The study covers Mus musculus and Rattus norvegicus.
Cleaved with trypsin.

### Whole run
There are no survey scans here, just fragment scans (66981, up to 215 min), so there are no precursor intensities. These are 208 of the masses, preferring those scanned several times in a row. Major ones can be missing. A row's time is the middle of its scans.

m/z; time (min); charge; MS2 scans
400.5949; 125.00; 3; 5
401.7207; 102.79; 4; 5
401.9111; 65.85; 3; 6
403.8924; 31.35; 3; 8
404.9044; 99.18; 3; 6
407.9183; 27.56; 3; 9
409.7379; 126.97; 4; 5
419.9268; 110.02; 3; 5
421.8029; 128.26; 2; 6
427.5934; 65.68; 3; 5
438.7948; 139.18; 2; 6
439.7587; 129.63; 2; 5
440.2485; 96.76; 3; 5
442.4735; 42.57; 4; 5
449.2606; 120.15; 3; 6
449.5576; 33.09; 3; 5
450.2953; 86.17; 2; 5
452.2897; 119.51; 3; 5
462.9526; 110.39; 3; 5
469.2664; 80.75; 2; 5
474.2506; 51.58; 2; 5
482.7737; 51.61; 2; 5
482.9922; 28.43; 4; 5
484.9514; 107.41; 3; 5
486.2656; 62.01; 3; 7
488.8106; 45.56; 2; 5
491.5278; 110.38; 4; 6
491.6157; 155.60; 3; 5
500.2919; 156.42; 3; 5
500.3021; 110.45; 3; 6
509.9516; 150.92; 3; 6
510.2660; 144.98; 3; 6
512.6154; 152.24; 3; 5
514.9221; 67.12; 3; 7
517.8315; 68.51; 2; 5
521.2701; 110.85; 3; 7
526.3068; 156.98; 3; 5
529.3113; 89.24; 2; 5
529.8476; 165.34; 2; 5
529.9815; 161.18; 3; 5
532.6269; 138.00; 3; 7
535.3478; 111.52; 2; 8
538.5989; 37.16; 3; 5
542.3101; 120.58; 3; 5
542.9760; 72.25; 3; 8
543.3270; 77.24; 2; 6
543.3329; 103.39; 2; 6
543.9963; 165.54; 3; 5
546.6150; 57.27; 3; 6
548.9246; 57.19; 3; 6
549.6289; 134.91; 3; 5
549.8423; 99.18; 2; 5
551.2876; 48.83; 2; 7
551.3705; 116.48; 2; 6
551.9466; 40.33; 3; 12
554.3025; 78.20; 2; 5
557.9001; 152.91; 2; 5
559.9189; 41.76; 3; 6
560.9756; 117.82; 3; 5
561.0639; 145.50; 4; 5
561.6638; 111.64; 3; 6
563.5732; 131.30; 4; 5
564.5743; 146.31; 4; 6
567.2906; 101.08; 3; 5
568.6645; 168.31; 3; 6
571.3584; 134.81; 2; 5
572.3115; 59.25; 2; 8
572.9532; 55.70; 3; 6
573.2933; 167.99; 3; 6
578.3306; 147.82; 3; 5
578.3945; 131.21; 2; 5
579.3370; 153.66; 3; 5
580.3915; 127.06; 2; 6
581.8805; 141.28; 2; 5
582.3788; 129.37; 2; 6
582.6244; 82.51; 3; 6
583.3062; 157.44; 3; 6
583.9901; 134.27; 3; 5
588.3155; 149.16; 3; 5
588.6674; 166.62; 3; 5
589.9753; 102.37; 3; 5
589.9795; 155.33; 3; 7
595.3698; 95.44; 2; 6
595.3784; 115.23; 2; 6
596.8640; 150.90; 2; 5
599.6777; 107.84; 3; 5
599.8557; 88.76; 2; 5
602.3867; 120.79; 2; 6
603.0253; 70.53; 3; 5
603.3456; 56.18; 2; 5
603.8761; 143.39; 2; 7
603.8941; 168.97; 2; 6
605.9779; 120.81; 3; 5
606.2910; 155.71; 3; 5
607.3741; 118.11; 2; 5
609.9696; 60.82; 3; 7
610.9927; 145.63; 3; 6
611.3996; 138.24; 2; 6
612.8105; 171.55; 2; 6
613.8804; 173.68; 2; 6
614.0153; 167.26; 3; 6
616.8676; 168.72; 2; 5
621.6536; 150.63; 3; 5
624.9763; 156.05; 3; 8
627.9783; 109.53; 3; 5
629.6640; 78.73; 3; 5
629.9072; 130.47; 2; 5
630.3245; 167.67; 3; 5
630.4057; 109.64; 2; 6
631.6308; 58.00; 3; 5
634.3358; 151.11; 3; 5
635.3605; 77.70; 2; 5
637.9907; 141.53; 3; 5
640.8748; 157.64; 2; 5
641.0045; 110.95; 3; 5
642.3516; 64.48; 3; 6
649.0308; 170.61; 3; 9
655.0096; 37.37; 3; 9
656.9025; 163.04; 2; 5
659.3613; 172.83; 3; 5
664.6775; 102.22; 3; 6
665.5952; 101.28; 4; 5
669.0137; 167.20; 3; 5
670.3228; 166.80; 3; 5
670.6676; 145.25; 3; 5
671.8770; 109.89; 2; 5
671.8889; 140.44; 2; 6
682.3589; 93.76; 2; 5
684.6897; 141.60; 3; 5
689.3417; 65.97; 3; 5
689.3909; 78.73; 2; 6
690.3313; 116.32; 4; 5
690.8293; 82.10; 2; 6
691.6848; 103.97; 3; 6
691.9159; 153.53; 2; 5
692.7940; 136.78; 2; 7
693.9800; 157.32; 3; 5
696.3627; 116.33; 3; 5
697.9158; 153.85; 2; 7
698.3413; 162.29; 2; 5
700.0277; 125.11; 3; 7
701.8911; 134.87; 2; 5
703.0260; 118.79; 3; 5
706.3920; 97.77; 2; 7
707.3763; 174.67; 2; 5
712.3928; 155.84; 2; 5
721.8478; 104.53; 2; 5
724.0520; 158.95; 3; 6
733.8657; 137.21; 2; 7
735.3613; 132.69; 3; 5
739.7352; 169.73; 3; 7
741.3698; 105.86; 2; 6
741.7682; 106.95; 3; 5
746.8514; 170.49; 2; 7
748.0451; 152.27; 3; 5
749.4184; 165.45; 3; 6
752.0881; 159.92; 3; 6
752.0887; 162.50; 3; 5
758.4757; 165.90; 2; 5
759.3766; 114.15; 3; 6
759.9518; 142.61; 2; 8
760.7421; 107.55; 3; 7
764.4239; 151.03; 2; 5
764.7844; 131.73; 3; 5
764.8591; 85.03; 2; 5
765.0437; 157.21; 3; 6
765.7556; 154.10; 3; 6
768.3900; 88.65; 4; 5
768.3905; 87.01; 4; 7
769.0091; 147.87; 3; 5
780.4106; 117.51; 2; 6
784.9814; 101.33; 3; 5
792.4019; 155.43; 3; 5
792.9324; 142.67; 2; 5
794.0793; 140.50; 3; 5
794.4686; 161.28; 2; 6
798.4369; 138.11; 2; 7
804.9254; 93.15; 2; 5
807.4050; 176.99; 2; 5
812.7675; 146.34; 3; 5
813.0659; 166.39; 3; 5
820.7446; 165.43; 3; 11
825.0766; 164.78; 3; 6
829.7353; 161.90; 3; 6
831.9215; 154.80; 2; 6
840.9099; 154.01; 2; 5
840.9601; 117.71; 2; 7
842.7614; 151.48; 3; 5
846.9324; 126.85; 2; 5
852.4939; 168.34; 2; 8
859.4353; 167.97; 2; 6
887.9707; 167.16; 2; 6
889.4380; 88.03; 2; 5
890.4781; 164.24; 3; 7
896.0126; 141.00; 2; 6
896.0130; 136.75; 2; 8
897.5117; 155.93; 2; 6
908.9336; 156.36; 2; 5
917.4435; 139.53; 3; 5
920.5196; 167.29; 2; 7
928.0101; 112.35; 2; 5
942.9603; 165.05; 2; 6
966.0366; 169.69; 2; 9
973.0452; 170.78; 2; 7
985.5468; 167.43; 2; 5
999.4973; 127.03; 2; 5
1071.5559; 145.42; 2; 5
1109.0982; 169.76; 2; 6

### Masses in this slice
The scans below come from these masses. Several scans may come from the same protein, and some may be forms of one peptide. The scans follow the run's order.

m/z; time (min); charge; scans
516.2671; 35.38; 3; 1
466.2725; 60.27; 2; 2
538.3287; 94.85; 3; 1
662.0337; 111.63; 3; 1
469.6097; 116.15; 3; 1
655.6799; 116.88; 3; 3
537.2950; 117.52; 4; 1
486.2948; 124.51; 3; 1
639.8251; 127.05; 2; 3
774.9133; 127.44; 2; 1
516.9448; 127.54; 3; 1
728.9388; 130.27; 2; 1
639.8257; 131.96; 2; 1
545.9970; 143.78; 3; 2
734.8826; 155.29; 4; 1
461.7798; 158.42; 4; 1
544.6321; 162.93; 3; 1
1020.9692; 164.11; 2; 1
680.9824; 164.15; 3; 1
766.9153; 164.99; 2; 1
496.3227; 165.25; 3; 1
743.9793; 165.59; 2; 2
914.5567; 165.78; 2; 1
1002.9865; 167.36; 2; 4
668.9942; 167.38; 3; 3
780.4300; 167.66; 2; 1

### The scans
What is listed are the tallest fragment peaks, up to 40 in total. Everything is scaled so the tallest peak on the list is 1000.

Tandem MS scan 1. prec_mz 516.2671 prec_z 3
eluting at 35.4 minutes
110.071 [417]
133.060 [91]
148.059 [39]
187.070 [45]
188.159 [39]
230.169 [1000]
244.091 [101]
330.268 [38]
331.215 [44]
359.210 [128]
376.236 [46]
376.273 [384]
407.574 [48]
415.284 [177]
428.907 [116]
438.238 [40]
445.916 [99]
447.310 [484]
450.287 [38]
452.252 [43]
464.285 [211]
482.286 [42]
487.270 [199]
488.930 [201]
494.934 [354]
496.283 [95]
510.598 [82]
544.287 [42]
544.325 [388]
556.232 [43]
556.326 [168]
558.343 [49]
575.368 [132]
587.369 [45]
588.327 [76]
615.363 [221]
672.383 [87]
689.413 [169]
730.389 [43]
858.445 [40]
Rank 1: [+229.1629]-EQM[+15.9949]K[+229.1629]PSHSE
ID confidence: 99%
Lower-ranked matches: none in contention
Peaks accounted for: 110.07 = immonium H | 148.06 = y(1) | 230.17 = intact tag | 331.22 = a(1) | 359.21 = b(1) | 487.27 = b(2) | 494.93 = precursor-CH4SO+++ | 496.28 = b(4)++ | 556.23 = y(5) | 588.33 = b(6)++

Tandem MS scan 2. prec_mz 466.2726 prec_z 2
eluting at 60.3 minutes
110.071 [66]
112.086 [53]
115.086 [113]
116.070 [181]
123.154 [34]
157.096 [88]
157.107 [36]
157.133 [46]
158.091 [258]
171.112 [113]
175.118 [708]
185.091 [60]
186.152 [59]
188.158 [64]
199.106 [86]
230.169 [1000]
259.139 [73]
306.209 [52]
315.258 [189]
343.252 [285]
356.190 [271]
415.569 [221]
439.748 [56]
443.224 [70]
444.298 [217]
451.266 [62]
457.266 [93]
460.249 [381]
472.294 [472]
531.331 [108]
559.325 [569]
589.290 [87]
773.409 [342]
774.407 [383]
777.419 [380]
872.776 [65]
Rank 1: unassigned

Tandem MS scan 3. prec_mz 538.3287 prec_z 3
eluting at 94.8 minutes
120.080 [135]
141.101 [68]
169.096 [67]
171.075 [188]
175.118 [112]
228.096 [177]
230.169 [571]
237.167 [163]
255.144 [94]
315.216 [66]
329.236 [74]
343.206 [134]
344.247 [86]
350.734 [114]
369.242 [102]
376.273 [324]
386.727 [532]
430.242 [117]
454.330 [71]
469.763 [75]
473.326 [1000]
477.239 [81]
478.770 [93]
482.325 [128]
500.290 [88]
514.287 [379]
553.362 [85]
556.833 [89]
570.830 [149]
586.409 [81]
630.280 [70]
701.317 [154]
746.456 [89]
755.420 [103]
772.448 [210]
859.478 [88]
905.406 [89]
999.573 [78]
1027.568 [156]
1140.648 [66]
Rank 1: [+229.1629]-RLASDSPALPK[+229.1629]
ID confidence: 99%
Lower-ranked matches: none in contention
Peaks accounted for: 141.10 = int PA-CO | 169.10 = int PA | 230.17 = intact tag | 237.17 = y(2)++ | 369.24 = y(5)-NH3++ | 376.27 = y(1) | 386.73 = b(5)++ | 430.24 = b(6)++ | 469.76 = b(7)-H2O++ | 473.33 = y(2) | 478.77 = b(7)++ | 482.33 = b(2)-NH3 | 514.29 = b(8)++ | 553.36 = b(3)-NH3 | 570.83 = b(9)++ | 586.41 = y(3) | 755.42 = b(5)-NH3 | 772.45 = b(5) | 859.48 = b(6) | 999.57 = a(8) | 1027.57 = b(8) | 1140.65 = b(9)

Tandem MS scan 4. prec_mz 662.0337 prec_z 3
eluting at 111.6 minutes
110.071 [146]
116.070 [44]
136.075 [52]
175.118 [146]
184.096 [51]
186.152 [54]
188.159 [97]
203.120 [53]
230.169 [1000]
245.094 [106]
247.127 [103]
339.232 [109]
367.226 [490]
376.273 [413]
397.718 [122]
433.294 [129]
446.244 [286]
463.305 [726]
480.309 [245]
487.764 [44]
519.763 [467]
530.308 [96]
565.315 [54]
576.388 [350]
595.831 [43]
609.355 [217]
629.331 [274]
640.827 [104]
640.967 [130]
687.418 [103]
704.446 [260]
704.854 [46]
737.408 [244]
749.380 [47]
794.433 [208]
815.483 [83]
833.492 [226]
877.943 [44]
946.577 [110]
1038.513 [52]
Rank 1: [+229.1629]-HLEQGPM[+15.9949]IEQLSK[+229.1629]
ID confidence: 99%
Lower-ranked matches: none in contention
Peaks accounted for: 110.07 = immonium H | 230.17 = intact tag | 245.09 = int PM[+15.9949] | 339.23 = a(1) | 367.23 = b(1) | 376.27 = y(1) | 397.72 = b(5)++ | 446.24 = b(6)++ | 463.31 = y(2) | 480.31 = b(2) | 519.76 = b(7)++ | 576.39 = y(3) | 595.83 = y(8)++ | 609.36 = b(3) | 640.83 = b(9)++ | 687.42 = y(4)-NH3 | 704.45 = y(4) | 704.85 = b(10)++ | 737.41 = b(4) | 794.43 = b(5) | 815.48 = y(5)-H2O | 833.49 = y(5) | 946.58 = y(6) | 1038.51 = b(7)

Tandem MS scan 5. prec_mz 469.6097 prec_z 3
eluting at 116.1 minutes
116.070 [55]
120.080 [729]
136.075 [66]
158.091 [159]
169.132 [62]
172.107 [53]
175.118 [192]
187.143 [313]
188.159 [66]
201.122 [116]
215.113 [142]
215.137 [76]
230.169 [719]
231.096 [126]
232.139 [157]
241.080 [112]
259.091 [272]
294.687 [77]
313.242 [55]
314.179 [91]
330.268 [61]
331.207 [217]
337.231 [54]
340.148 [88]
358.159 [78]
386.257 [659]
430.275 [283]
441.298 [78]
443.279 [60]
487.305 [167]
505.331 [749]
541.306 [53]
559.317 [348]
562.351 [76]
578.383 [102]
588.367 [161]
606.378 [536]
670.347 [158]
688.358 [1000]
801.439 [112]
Rank 1: FK[+229.1629]TIEEVVGR
ID confidence: 99%
Lower-ranked matches: none in contention
Peaks accounted for: 120.08 = immonium F | 158.09 = y(1)-NH3 | 175.12 = y(1) | 187.14 = int TI-CO | 215.11 = y(2)-NH3 | 215.14 = int TI | 230.17 = intact tag | 231.10 = int EE-CO | 232.14 = y(2) | 241.08 = int EE-H2O | 259.09 = int EE | 294.69 = b(3)-H2O++ | 314.18 = y(3)-NH3 | 331.21 = y(3) | 340.15 = int EEV-H2O | 358.16 = int EEV | 430.28 = y(4) | 505.33 = b(2) | 541.31 = y(5)-H2O | 559.32 = y(5) | 578.38 = a(3) | 588.37 = b(3)-H2O | 606.38 = b(3) | 670.35 = y(6)-H2O | 688.36 = y(6) | 801.44 = y(7)

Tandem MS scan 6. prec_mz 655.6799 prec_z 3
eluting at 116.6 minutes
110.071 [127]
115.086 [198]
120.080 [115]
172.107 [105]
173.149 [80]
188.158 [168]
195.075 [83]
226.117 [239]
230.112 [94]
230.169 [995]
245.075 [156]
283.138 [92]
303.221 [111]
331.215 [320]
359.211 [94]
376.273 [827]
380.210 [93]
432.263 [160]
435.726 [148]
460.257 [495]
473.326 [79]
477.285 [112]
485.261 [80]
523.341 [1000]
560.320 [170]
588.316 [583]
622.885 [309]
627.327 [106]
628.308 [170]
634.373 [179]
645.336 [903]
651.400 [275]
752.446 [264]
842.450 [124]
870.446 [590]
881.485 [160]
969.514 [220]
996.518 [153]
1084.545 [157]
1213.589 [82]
Rank 1: [+229.1629]-TEQGPQVDETQFK[+229.1629]
ID confidence: 99%
Lower-ranked matches: none in contention
Peaks accounted for: 120.08 = immonium F | 226.12 = int PQ | 230.11 = int TQ | 230.17 = intact tag | 245.08 = int DE | 283.14 = int QGP | 303.22 = a(1) | 331.22 = b(1) | 376.27 = y(1) | 432.26 = a(2) | 460.26 = b(2) | 523.34 = y(2) | 560.32 = a(3) | 588.32 = b(3) | 627.33 = b(4)-H2O | 628.31 = b(4)-NH3 | 634.37 = y(3)-NH3 | 645.34 = b(4) | 651.40 = y(3) | 752.45 = y(4) | 842.45 = a(6) | 870.45 = b(6) | 881.49 = y(5) | 969.51 = b(7) | 996.52 = y(6) | 1084.55 = b(8) | 1213.59 = b(9)

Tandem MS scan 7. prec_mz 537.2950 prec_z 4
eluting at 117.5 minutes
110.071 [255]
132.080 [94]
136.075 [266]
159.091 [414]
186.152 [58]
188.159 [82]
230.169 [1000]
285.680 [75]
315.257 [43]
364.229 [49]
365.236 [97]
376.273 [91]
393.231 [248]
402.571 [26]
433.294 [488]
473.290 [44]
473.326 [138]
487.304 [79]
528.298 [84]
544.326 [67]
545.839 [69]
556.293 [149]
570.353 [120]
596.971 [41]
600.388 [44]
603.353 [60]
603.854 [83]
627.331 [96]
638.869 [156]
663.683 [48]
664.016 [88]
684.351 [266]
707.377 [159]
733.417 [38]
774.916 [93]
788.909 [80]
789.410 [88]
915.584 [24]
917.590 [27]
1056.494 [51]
Rank 1: [+229.1629]-YYAGWADK[+229.1629]YHGK[+229.1629]
ID confidence: 99%
Lower-ranked matches: none in contention
Peaks accounted for: 110.07 = immonium H | 136.08 = immonium Y | 159.09 = immonium W | 230.17 = intact tag | 285.68 = y(3)++ | 364.23 = y(5)+++ | 365.24 = a(1) | 376.27 = y(1) | 393.23 = b(1) | 402.57 = y(6)+++ | 433.29 = y(2) | 473.29 = int DK[+229.1629] | 528.30 = a(2) | 544.33 = int ADK[+229.1629] | 545.84 = y(5)++ | 556.29 = b(2) | 570.35 = y(3) | 603.35 = y(6)++ | 603.85 = y(6)++ iso1 | 627.33 = b(3) | 638.87 = y(7)++ | 684.35 = b(4) | 707.38 = b(8)++ | 733.42 = y(4) | 788.91 = b(9)++ | 789.41 = b(9)++ iso1 | 1056.49 = b(7)

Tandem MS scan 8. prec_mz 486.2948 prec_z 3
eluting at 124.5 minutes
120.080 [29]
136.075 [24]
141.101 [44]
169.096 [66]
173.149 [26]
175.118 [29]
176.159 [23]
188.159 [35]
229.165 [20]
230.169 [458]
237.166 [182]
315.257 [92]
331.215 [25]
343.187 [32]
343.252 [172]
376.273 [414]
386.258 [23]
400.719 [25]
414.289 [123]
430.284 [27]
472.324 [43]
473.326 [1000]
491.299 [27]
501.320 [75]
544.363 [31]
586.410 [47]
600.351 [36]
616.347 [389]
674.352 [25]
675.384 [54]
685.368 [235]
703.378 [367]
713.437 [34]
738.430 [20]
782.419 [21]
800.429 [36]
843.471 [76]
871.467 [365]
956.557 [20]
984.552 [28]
Relative to scan 3, this peptide measures about 156.10 Da lighter. Recurring here: that scan's y(1), y(2), y(2)++ and y(3). Shifted by that mass: that scan's b(5) to 616.35 (b(4) here), b(6) to 703.38 (b(5) here), b(8) to 871.47 (b(7) here), b(9) to 984.55 (b(8) here).
Rank 1: [+229.1629]-LASDSPALPK[+229.1629]
ID confidence: 99%
Lower-ranked matches: none in contention
Peaks accounted for: 141.10 = int PA-CO | 169.10 = int PA | 230.17 = intact tag | 237.17 = y(2)++ | 315.26 = a(1) | 343.25 = b(1) | 376.27 = y(1) | 414.29 = b(2) | 473.33 = y(2) | 501.32 = b(3) | 586.41 = y(3) | 616.35 = b(4) | 675.38 = a(5) | 685.37 = b(5)-H2O | 703.38 = b(5) | 782.42 = b(6)-H2O | 800.43 = b(6) | 843.47 = a(7) | 871.47 = b(7) | 956.56 = y(7) | 984.55 = b(8)

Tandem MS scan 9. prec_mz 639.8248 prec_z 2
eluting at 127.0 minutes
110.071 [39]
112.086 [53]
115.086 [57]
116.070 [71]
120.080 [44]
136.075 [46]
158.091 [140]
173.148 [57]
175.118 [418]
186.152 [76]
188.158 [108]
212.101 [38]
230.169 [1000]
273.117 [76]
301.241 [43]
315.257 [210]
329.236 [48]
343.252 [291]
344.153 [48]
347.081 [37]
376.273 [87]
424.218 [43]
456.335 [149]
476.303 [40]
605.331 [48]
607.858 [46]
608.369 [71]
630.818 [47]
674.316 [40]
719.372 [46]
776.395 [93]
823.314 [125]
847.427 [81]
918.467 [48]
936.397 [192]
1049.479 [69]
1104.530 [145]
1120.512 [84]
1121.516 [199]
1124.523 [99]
Rank 1: [+229.1629]-LLC[+45.9877]GGGAAADR
ID confidence: 99%
Lower-ranked matches: none in contention
Peaks accounted for: 112.09 = immonium R-NH3 | 158.09 = y(1)-NH3 | 175.12 = y(1) | 230.17 = intact tag | 273.12 = y(2)-NH3 | 315.26 = a(1) | 343.25 = b(1) | 344.15 = y(3)-NH3 | 456.34 = b(2) | 605.33 = b(3) | 630.82 = precursor-H2O++ | 674.32 = y(8) | 719.37 = b(5) | 776.40 = b(6) | 823.31 = y(9) | 847.43 = b(7) | 918.47 = b(8) | 936.40 = y(10) | 1104.53 = b(10)

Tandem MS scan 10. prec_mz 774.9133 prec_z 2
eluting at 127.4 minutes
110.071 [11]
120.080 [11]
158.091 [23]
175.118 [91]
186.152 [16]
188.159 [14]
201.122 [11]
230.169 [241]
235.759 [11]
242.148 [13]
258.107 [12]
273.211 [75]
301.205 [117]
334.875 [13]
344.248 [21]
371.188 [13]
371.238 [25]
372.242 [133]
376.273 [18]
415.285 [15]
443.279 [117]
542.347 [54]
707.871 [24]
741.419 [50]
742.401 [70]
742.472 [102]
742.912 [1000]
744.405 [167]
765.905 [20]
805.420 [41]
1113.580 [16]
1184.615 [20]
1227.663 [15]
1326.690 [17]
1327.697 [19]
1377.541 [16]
Rank 1: [+229.1629]-AAAVSDIQELM[+15.9949]R
ID confidence: 99%
Lower-ranked matches: none in contention
Peaks accounted for: 158.09 = y(1)-NH3 | 175.12 = y(1) | 230.17 = intact tag | 242.15 = int AAV | 273.21 = a(1) | 301.21 = b(1) | 344.25 = a(2) | 371.19 = int IQE | 371.24 = y(3)-CH4SO | 372.24 = b(2) | 415.29 = a(3) | 443.28 = b(3) | 542.35 = b(4) | 741.42 = y(6)-CH4SO | 742.91 = precursor-CH4SO++ | 744.41 = b(6) | 765.91 = precursor-H2O++ | 805.42 = y(6) | 1113.58 = y(10)-CH4SO | 1184.62 = y(11)-CH4SO | 1227.66 = b(10)

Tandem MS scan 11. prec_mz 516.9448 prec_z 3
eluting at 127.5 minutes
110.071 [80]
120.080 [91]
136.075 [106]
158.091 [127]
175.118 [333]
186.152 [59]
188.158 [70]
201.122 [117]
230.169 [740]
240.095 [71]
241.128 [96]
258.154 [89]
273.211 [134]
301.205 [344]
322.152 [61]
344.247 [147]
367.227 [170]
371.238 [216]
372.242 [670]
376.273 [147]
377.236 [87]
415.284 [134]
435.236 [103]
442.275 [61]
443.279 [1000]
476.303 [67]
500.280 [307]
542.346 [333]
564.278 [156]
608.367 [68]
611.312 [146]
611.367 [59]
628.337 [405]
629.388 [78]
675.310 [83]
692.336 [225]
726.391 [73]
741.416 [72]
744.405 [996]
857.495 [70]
Same neutral mass as scan 10, in a different charge state and at about the same time. Recurring here: that scan's b(1), b(2), b(3), b(4), b(6) and y(1).
Rank 1: [+229.1629]-AAAVSDIQELM[+15.9949]R
ID confidence: 99%
Lower-ranked matches: none in contention
Peaks accounted for: 158.09 = y(1)-NH3 | 175.12 = y(1) | 230.17 = intact tag | 258.15 = y(2)-CH4SO | 273.21 = a(1) | 301.21 = b(1) | 322.15 = y(2) | 344.25 = a(2) | 371.24 = y(3)-CH4SO | 372.24 = b(2) | 415.28 = a(3) | 435.24 = y(3) | 443.28 = b(3) | 500.28 = y(4)-CH4SO | 542.35 = b(4) | 564.28 = y(4) | 611.37 = b(5)-H2O | 628.34 = y(5)-CH4SO | 675.31 = y(5)-NH3 | 692.34 = y(5) | 726.39 = b(6)-H2O | 741.42 = y(6)-CH4SO | 744.41 = b(6) | 857.50 = b(7)

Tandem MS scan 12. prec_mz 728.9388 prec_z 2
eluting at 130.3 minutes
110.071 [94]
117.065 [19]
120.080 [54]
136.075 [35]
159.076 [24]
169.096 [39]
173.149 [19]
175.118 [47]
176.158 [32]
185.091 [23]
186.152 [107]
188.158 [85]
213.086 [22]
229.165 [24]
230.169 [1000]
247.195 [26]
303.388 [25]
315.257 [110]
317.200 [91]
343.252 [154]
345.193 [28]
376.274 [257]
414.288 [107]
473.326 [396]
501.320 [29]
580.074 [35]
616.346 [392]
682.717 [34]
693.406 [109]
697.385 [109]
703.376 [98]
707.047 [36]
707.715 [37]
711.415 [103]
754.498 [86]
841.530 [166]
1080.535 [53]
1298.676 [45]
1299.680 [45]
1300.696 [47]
The same neutral mass as scan 8, at another charge, but 6 min later. The peaks in common include that scan's b(1), b(2), b(3), b(4), b(5), y(1) and y(2).
Rank 1: [+229.1629]-LASDSPALPK[+229.1629]
ID confidence: 99%
Lower-ranked matches: none in contention
Peaks accounted for: 159.08 = int AS | 169.10 = int PA | 185.09 = int SP | 230.17 = intact tag | 315.26 = a(1) | 343.25 = b(1) | 376.27 = y(1) | 414.29 = b(2) | 473.33 = y(2) | 501.32 = b(3) | 616.35 = b(4) | 703.38 = b(5) | 754.50 = y(5) | 841.53 = y(6)

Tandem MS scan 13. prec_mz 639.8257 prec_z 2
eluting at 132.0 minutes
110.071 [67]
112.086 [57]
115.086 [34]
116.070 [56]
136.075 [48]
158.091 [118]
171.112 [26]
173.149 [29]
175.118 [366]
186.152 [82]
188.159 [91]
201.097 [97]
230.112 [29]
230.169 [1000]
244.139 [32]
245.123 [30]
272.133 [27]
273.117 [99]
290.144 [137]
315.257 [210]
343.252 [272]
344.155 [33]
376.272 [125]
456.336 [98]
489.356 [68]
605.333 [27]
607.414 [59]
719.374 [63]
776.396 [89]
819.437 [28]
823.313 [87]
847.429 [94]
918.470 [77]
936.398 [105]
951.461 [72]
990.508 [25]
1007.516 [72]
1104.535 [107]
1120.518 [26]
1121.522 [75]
Same precursor as scan 9, but 5 min later. Shared peaks include scan 9's b(5), b(6), b(7), b(8), b(10), y(1), y(9) and y(10).
Rank 1: [+229.1629]-LLC[+45.9877]GGGAAADR
ID confidence: 99%
Lower-ranked matches: none in contention
Peaks accounted for: 112.09 = immonium R-NH3 | 158.09 = y(1)-NH3 | 175.12 = y(1) | 230.17 = intact tag | 272.13 = y(2)-H2O | 273.12 = y(2)-NH3 | 290.14 = y(2) | 315.26 = a(1) | 343.25 = b(1) | 344.16 = y(3)-NH3 | 456.34 = b(2) | 605.33 = b(3) | 719.37 = b(5) | 776.40 = b(6) | 819.44 = a(7) | 823.31 = y(9) | 847.43 = b(7) | 918.47 = b(8) | 936.40 = y(10) | 1104.54 = b(10)

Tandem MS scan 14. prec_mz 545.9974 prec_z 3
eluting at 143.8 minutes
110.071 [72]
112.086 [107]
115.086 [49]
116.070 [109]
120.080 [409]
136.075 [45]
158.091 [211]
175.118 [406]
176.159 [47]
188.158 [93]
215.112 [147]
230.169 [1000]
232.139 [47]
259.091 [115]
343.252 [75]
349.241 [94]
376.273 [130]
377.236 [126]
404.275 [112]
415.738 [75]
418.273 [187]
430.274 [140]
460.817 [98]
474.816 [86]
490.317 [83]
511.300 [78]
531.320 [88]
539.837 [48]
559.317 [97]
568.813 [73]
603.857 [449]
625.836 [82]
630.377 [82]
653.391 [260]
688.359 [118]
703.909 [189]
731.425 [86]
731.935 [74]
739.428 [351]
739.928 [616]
Against scan 5, this peptide measures about 229.16 Da heavier. Recurring here: scan 5's y(1), y(2), y(4), y(5) and y(6).
Rank 1: [+229.1629]-FK[+229.1629]TIEEVVGR
ID confidence: 99%
Lower-ranked matches: none in contention
Peaks accounted for: 112.09 = immonium R-NH3 | 120.08 = immonium F | 158.09 = y(1)-NH3 | 175.12 = y(1) | 215.11 = y(2)-NH3 | 230.17 = intact tag | 232.14 = y(2) | 259.09 = int EE | 349.24 = a(1) | 377.24 = b(1) | 418.27 = b(3)++ | 430.27 = y(4) | 474.82 = b(4)++ | 559.32 = y(5) | 603.86 = b(6)++ | 630.38 = y(9)++ | 653.39 = b(7)++ | 688.36 = y(6)

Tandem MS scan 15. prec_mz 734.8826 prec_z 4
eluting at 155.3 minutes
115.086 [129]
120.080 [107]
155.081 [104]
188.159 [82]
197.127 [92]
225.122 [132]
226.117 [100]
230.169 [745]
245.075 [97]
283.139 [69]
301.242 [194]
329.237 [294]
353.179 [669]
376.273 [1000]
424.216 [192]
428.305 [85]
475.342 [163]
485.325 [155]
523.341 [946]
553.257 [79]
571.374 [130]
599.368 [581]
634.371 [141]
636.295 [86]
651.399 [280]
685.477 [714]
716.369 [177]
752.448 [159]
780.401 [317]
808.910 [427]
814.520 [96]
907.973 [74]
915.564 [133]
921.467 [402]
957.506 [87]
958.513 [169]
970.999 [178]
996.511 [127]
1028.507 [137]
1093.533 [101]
Compared with scan 6, this peptide measures about 971.48 Da heavier. Shared peaks include scan 6's y(1), y(2), y(3), y(4) and y(6).
Rank 1: [+229.1629]-VVGNPFDSRTEQGPQVDETQFK[+229.1629]
ID confidence: 99%
Lower-ranked matches: none in contention
Peaks accounted for: 120.08 = immonium F | 155.08 = int GP | 226.12 = int PQ | 230.17 = intact tag | 245.08 = int DE | 283.14 = int QGP | 301.24 = a(1) | 329.24 = b(1) | 376.27 = y(1) | 428.31 = b(2) | 485.33 = b(3) | 523.34 = y(2) | 571.37 = a(4) | 599.37 = b(4) | 634.37 = y(3)-NH3 | 651.40 = y(3) | 716.37 = b(11)++ | 752.45 = y(4) | 780.40 = b(12)++ | 808.91 = b(13)++ | 921.47 = b(15)++ | 958.51 = b(7) | 971.00 = b(16)++ | 996.51 = y(6) | 1028.51 = b(17)++

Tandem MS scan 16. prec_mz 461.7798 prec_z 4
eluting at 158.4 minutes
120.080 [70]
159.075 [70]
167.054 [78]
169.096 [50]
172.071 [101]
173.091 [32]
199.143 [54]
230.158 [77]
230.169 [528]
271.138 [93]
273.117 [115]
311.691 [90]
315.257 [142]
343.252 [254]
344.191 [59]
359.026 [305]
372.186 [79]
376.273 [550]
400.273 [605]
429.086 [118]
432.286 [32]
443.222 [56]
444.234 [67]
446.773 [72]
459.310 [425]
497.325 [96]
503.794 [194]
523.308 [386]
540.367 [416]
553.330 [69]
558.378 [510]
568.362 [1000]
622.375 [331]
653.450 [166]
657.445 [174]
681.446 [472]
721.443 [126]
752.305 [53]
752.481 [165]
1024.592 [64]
Rank 1: [+229.1629]-LGPALATGNVVVM[+15.9949]K[+229.1629]
ID confidence: 99%
Lower-ranked matches: none in contention
Peaks accounted for: 159.08 = int TG | 169.10 = int PA | 172.07 = int GN | 173.09 = int AT | 199.14 = int VV | 230.17 = intact tag | 271.14 = int GNV | 273.12 = int TGN | 311.69 = y(3)++ | 315.26 = a(1) | 343.25 = b(1) | 372.19 = int TGNV | 376.27 = y(1) | 400.27 = b(2) | 459.31 = y(2)-CH4SO | 497.33 = b(3) | 523.31 = y(2) | 540.37 = a(4) | 558.38 = y(3)-CH4SO | 568.36 = b(4) | 622.38 = y(3) | 653.45 = a(5) | 657.45 = y(4)-CH4SO | 681.45 = b(5) | 721.44 = y(4) | 752.48 = b(6) | 1024.59 = b(9)

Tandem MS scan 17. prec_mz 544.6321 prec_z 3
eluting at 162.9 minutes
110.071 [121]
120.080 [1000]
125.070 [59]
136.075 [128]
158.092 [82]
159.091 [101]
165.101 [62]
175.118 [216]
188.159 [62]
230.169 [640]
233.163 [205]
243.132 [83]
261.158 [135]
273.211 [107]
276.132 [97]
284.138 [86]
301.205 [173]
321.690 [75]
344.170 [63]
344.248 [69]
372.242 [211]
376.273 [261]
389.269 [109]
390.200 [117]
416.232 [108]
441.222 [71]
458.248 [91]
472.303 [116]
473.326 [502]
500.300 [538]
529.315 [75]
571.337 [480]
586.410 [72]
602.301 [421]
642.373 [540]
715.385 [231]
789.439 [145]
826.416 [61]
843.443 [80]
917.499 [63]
Rank 1: [+229.1629]-AAQAAFQLGSPWR
ID confidence: 99%
Lower-ranked matches: none in contention
Peaks accounted for: 120.08 = immonium F | 158.09 = y(1)-NH3 | 159.09 = immonium W | 175.12 = y(1) | 230.17 = intact tag | 273.21 = a(1) | 276.13 = int FQ | 284.14 = int PW | 301.21 = b(1) | 344.17 = y(2)-NH3 | 344.25 = a(2) | 372.24 = b(2) | 441.22 = y(3)-NH3 | 458.25 = y(3) | 472.30 = a(3) | 500.30 = b(3) | 571.34 = b(4) | 602.30 = y(5) | 642.37 = b(5) | 715.39 = y(6) | 789.44 = b(6) | 826.42 = y(7)-NH3 | 843.44 = y(7) | 917.50 = b(7)

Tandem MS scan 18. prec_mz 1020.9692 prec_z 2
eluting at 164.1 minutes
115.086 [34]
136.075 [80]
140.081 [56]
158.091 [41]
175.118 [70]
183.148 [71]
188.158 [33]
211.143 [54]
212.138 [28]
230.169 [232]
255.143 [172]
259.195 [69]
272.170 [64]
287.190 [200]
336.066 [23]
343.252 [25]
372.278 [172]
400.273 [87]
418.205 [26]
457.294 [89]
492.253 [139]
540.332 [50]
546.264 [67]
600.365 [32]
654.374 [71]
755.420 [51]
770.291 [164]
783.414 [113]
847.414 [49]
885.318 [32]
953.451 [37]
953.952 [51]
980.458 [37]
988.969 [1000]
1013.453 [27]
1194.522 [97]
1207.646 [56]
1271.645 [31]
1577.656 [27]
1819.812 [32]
Rank 1: [+229.1629]-GIGM[+15.9949]NEPLVDC[+45.9877]EGYPR
ID confidence: 99%
Lower-ranked matches: none in contention
Peaks accounted for: 136.08 = immonium Y | 158.09 = y(1)-NH3 | 175.12 = y(1) | 183.15 = int PL-CO | 211.14 = int PL | 230.17 = intact tag | 255.14 = y(2)-NH3 | 259.20 = a(1) | 272.17 = y(2) | 287.19 = b(1) | 336.07 = int C[+45.9877]EG | 372.28 = a(2) | 400.27 = b(2) | 418.21 = y(3)-NH3 | 457.29 = b(3) | 492.25 = y(4) | 540.33 = b(4)-CH4SO | 654.37 = b(5)-CH4SO | 770.29 = y(6) | 783.41 = b(6)-CH4SO | 847.41 = b(6) | 885.32 = y(7) | 988.97 = precursor-CH4SO++ | 1194.52 = y(10) | 1207.65 = b(10)-CH4SO | 1271.65 = b(10) | 1577.66 = y(14)-CH4SO

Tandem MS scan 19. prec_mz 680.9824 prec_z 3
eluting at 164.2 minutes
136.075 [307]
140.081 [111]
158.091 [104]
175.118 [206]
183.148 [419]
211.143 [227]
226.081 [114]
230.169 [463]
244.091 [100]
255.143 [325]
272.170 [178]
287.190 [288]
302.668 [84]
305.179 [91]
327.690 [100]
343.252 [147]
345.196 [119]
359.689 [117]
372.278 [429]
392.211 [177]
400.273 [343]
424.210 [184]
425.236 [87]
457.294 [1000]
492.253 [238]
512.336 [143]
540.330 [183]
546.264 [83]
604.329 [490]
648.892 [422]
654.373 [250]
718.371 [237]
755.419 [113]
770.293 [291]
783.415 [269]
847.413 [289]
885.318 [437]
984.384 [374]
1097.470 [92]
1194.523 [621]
Same neutral mass as scan 18, in a different charge state and at about the same time. Shared peaks include that scan's b(3), b(6), y(1), y(2), y(4), y(6), y(7) and y(10).
Rank 1: [+229.1629]-GIGM[+15.9949]NEPLVDC[+45.9877]EGYPR
ID confidence: 99%
Lower-ranked matches: none in contention
Peaks accounted for: 136.08 = immonium Y | 158.09 = y(1)-NH3 | 175.12 = y(1) | 183.15 = int PL-CO | 211.14 = int PL | 226.08 = int NE-H2O | 230.17 = intact tag | 244.09 = int NE | 255.14 = y(2)-NH3 | 272.17 = y(2) | 287.19 = b(1) | 372.28 = a(2) | 400.27 = b(2) | 425.24 = int PLVD | 457.29 = b(3) | 492.25 = y(4) | 540.33 = b(4)-CH4SO | 604.33 = b(4) | 654.37 = b(5)-CH4SO | 718.37 = b(5) | 770.29 = y(6) | 783.42 = b(6)-CH4SO | 847.41 = b(6) | 885.32 = y(7) | 984.38 = y(8) | 1097.47 = y(9) | 1194.52 = y(10)

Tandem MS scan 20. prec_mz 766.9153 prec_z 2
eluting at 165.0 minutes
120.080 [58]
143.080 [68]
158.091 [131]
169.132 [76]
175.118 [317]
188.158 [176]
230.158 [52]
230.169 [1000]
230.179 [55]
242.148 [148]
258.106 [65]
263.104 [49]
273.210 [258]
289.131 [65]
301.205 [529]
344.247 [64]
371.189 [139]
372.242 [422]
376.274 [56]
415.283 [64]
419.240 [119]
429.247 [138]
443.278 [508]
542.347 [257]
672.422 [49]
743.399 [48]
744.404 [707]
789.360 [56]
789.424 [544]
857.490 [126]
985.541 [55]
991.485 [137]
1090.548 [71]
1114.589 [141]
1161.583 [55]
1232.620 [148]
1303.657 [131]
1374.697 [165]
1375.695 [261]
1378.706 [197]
Against scan 10, this peptide measures about 16.00 Da lighter. The peaks in common include scan 10's b(1), b(2), b(3), b(4), b(6) and y(1). Moved by the same mass: scan 10's y(6) to 789.42.
Rank 1: [+229.1629]-AAAVSDIQELMR
ID confidence: 99%
Lower-ranked matches: none in contention
Peaks accounted for: 143.08 = int AA | 158.09 = y(1)-NH3 | 175.12 = y(1) | 230.17 = intact tag | 242.15 = int IQ | 258.11 = int QE | 273.21 = a(1) | 289.13 = y(2)-NH3 | 301.21 = b(1) | 344.25 = a(2) | 371.19 = int IQE | 372.24 = b(2) | 415.28 = a(3) | 419.24 = y(3) | 443.28 = b(3) | 542.35 = b(4) | 744.40 = b(6) | 789.42 = y(6) | 857.49 = b(7) | 985.54 = b(8) | 991.49 = y(8) | 1090.55 = y(9) | 1114.59 = b(9) | 1161.58 = y(10) | 1232.62 = y(11)

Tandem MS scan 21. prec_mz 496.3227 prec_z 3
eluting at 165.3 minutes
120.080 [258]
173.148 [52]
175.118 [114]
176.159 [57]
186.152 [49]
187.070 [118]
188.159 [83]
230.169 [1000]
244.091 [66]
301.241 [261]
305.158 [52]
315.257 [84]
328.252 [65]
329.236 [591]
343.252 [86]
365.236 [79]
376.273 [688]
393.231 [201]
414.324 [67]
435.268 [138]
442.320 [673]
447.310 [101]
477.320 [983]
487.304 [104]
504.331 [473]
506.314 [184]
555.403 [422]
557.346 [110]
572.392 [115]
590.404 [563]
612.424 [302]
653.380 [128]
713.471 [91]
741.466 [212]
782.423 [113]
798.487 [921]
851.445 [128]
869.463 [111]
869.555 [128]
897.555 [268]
Rank 1: [+229.1629]-VLIGEGVLTK[+229.1629]
ID confidence: 50%
Lower-ranked matches: [+229.1629]-VLLGEGVLTK[+229.1629] 50%
Peaks accounted for, taking the likeliest candidate: 187.07 = int GE | 230.17 = intact tag | 244.09 = int GEG | 301.24 = a(1) | 329.24 = b(1) | 365.24 = y(5)-NH3++ | 376.27 = y(1) | 414.32 = a(2) | 442.32 = b(2) | 477.32 = y(2) | 555.40 = b(3) | 572.39 = y(3)-H2O | 590.40 = y(3) | 612.42 = b(4) | 713.47 = a(5) | 741.47 = b(5) | 798.49 = b(6) | 869.56 = a(7) | 897.56 = b(7)

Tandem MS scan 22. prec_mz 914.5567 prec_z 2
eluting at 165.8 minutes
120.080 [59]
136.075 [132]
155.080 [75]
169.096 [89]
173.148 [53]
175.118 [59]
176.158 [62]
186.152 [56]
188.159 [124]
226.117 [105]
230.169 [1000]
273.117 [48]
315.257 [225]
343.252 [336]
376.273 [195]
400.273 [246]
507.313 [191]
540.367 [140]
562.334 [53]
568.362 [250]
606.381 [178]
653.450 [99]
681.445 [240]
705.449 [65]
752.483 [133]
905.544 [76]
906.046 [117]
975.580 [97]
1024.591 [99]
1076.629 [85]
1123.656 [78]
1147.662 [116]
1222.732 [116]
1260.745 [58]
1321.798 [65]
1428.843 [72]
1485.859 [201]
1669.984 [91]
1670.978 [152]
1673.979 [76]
Compared with scan 16, the neutral mass is about 15.99 Da lighter. Recurring here: scan 16's b(1), b(2), b(4), b(5), b(6), b(9) and y(1). Moved by the same mass: scan 16's y(2) to 507.31, y(3) to 606.38, y(4) to 705.45.
Rank 1: [+229.1629]-LGPALATGNVVVMK[+229.1629]
ID confidence: 99%
Lower-ranked matches: none in contention
Peaks accounted for: 155.08 = int GP | 169.10 = int PA | 226.12 = int GPA | 230.17 = intact tag | 273.12 = int TGN | 315.26 = a(1) | 343.25 = b(1) | 376.27 = y(1) | 400.27 = b(2) | 507.31 = y(2) | 540.37 = a(4) | 568.36 = b(4) | 606.38 = y(3) | 653.45 = a(5) | 681.45 = b(5) | 705.45 = y(4) | 752.48 = b(6) | 905.54 = precursor-H2O++ | 906.05 = precursor-NH3++ | 975.58 = y(7) | 1024.59 = b(9) | 1076.63 = y(8) | 1123.66 = b(10) | 1147.66 = y(9) | 1222.73 = b(11) | 1260.75 = y(10) | 1321.80 = b(12) | 1428.84 = y(12) | 1485.86 = y(13)

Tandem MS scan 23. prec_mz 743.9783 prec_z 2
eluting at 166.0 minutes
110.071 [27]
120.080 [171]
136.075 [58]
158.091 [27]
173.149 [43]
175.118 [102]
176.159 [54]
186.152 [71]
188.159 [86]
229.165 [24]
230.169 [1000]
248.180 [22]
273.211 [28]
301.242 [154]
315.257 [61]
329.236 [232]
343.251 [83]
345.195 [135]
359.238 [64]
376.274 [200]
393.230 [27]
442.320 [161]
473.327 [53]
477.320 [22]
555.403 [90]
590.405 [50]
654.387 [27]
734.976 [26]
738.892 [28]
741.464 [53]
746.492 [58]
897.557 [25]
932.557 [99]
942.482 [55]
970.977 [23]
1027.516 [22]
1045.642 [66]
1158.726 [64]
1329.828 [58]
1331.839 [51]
Rank 1: [+229.1629]-VLIGEGVLTK[+229.1629]
ID confidence: 50%
Lower-ranked matches: [+229.1629]-VLLGEGVLTK[+229.1629] 50%
Peaks accounted for, taking the likeliest candidate: 230.17 = intact tag | 301.24 = a(1) | 329.24 = b(1) | 376.27 = y(1) | 442.32 = b(2) | 477.32 = y(2) | 555.40 = b(3) | 590.41 = y(3) | 734.98 = precursor-H2O++ | 741.46 = b(5) | 746.49 = y(5) | 897.56 = b(7) | 932.56 = y(7) | 1045.64 = y(8) | 1158.73 = y(9)

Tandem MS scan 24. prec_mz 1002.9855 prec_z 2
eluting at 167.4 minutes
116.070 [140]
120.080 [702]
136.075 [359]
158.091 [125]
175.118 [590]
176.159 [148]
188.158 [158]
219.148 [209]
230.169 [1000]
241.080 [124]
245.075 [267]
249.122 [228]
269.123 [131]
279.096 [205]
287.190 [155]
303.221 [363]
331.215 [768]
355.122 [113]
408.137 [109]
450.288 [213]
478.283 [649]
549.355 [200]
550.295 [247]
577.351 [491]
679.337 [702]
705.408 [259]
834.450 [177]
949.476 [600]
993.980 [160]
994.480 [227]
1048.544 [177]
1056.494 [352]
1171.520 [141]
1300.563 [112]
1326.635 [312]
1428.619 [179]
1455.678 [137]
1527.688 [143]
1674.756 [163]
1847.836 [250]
Rank 1: [+229.1629]-TFVQEDVYDEFVER
ID confidence: 99%
Lower-ranked matches: none in contention
Peaks accounted for: 120.08 = immonium F | 136.08 = immonium Y | 158.09 = y(1)-NH3 | 175.12 = y(1) | 230.17 = intact tag | 245.08 = int ED | 279.10 = int YD | 303.22 = a(1) | 331.22 = b(1) | 408.14 = int YDE | 450.29 = a(2) | 478.28 = b(2) | 549.36 = a(3) | 550.30 = y(4) | 577.35 = b(3) | 679.34 = y(5) | 705.41 = b(4) | 834.45 = b(5) | 949.48 = b(6) | 993.98 = precursor-H2O++ | 994.48 = precursor-NH3++ | 1048.54 = b(7) | 1056.49 = y(8) | 1171.52 = y(9) | 1300.56 = y(10) | 1326.64 = b(9) | 1428.62 = y(11) | 1455.68 = b(10) | 1527.69 = y(12) | 1674.76 = y(13)

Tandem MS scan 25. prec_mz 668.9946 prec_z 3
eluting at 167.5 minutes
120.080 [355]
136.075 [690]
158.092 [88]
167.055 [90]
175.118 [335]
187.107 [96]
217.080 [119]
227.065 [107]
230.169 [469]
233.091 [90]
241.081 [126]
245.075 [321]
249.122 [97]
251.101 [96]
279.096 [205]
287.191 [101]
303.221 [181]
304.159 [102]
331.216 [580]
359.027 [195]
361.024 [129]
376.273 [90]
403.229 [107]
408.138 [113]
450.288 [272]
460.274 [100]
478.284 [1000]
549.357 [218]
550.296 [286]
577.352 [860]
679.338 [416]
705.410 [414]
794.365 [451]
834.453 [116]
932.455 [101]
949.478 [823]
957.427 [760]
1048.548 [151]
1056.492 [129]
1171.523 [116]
Same neutral mass as scan 24, at another charge and at about the same time. Shared peaks include scan 24's b(5), b(6), b(7), y(1), y(4), y(5), y(8) and y(9).
Rank 1: [+229.1629]-TFVQEDVYDEFVER
ID confidence: 99%
Lower-ranked matches: none in contention
Peaks accounted for: 120.08 = immonium F | 136.08 = immonium Y | 158.09 = y(1)-NH3 | 175.12 = y(1) | 217.08 = int ED-CO | 227.07 = int ED-H2O | 230.17 = intact tag | 245.08 = int ED | 251.10 = int YD-CO | 279.10 = int YD | 303.22 = a(1) | 304.16 = y(2) | 331.22 = b(1) | 403.23 = y(3) | 408.14 = int YDE | 450.29 = a(2) | 460.27 = b(2)-H2O | 478.28 = b(2) | 549.36 = a(3) | 550.30 = y(4) | 577.35 = b(3) | 679.34 = y(5) | 705.41 = b(4) | 794.37 = y(6) | 834.45 = b(5) | 932.46 = b(6)-NH3 | 949.48 = b(6) | 957.43 = y(7) | 1048.55 = b(7) | 1056.49 = y(8) | 1171.52 = y(9)

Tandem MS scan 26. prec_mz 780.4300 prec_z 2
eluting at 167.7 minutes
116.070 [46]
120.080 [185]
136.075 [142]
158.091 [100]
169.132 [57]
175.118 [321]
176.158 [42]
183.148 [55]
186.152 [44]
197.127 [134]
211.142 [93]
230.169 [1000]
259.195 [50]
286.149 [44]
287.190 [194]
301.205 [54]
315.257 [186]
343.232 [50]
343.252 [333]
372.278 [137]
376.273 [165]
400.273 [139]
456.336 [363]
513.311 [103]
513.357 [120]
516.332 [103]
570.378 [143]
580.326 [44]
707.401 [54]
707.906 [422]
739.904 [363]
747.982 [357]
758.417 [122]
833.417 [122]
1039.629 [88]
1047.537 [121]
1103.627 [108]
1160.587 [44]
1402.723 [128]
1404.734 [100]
Rank 1: [+229.1629]-GLLGC[+45.9877]NITPLQR
ID confidence: 99%
Lower-ranked matches: none in contention
Peaks accounted for: 158.09 = y(1)-NH3 | 175.12 = y(1) | 230.17 = intact tag | 259.20 = a(1) | 286.15 = y(2)-NH3 | 287.19 = b(1) | 372.28 = a(2) | 400.27 = b(2) | 513.31 = y(4) | 513.36 = b(3) | 570.38 = b(4) | 833.42 = b(6) | 1047.54 = b(8) | 1160.59 = y(10)

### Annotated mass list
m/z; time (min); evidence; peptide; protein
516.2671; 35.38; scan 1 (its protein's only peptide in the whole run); [+229.1629]-EQM[+15.9949]K[+229.1629]PSHSE; Mfsd1 (rests on one peptide)
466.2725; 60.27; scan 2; unassigned; -
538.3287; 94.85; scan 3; [+229.1629]-RLASDSPALPK[+229.1629]; Psmd9
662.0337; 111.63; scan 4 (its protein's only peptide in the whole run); [+229.1629]-HLEQGPM[+15.9949]IEQLSK[+229.1629]; Mrpl42 (rests on one peptide)
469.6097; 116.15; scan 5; FK[+229.1629]TIEEVVGR; Aldh2
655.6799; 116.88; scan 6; [+229.1629]-TEQGPQVDETQFK[+229.1629]; Aldh2
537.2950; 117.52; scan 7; [+229.1629]-YYAGWADK[+229.1629]YHGK[+229.1629]; Aldh2
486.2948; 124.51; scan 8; [+229.1629]-LASDSPALPK[+229.1629]; Psmd9
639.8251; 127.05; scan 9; [+229.1629]-LLC[+45.9877]GGGAAADR; Aldh2
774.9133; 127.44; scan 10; [+229.1629]-AAAVSDIQELM[+15.9949]R; Psmd9
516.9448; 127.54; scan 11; [+229.1629]-AAAVSDIQELM[+15.9949]R; Psmd9
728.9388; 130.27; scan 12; [+229.1629]-LASDSPALPK[+229.1629]; Psmd9
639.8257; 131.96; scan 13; [+229.1629]-LLC[+45.9877]GGGAAADR; Aldh2
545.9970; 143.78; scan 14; [+229.1629]-FK[+229.1629]TIEEVVGR; Aldh2
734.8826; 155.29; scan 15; [+229.1629]-VVGNPFDSRTEQGPQVDETQFK[+229.1629]; Aldh2
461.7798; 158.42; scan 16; [+229.1629]-LGPALATGNVVVM[+15.9949]K[+229.1629]; Aldh2
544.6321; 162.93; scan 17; [+229.1629]-AAQAAFQLGSPWR; Aldh2
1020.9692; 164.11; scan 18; [+229.1629]-GIGM[+15.9949]NEPLVDC[+45.9877]EGYPR; Psmd9
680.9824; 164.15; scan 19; [+229.1629]-GIGM[+15.9949]NEPLVDC[+45.9877]EGYPR; Psmd9
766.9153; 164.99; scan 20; [+229.1629]-AAAVSDIQELMR; Psmd9
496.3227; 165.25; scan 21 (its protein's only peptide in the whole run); [+229.1629]-VLIGEGVLTK[+229.1629] (I or L uncertain); Plekhf1 (or a close relative) (rests on one peptide)
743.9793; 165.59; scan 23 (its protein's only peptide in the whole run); [+229.1629]-VLIGEGVLTK[+229.1629] (I or L uncertain); Plekhf1 (or a close relative) (rests on one peptide)
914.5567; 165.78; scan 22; [+229.1629]-LGPALATGNVVVMK[+229.1629]; Aldh2
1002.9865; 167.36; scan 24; [+229.1629]-TFVQEDVYDEFVER; Aldh2
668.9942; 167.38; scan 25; [+229.1629]-TFVQEDVYDEFVER; Aldh2
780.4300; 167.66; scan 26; [+229.1629]-GLLGC[+45.9877]NITPLQR; Psmd9

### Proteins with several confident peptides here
- Scans 3, 8, 10, 11, 12, 18, 19, 20 and 26: 5 peptides of 26S proteasome non-ATPase regulatory subunit 9 (Psmd9, Q9WTV5, Rattus norvegicus). These scans cover residues 17-28, 49-64, 123-133 and 211-222 of its 222 residues.
- Scans 5, 6, 7, 9, 13, 14, 15, 16, 17, 22, 24 and 25: 8 peptides of Aldehyde dehydrogenase, mitochondrial (Aldh2, P11884, Rattus norvegicus). These scans cover residues 84-96, 150-161, 198-211, 327-340, 349-370, 386-396 and 429-438 of its 519 residues.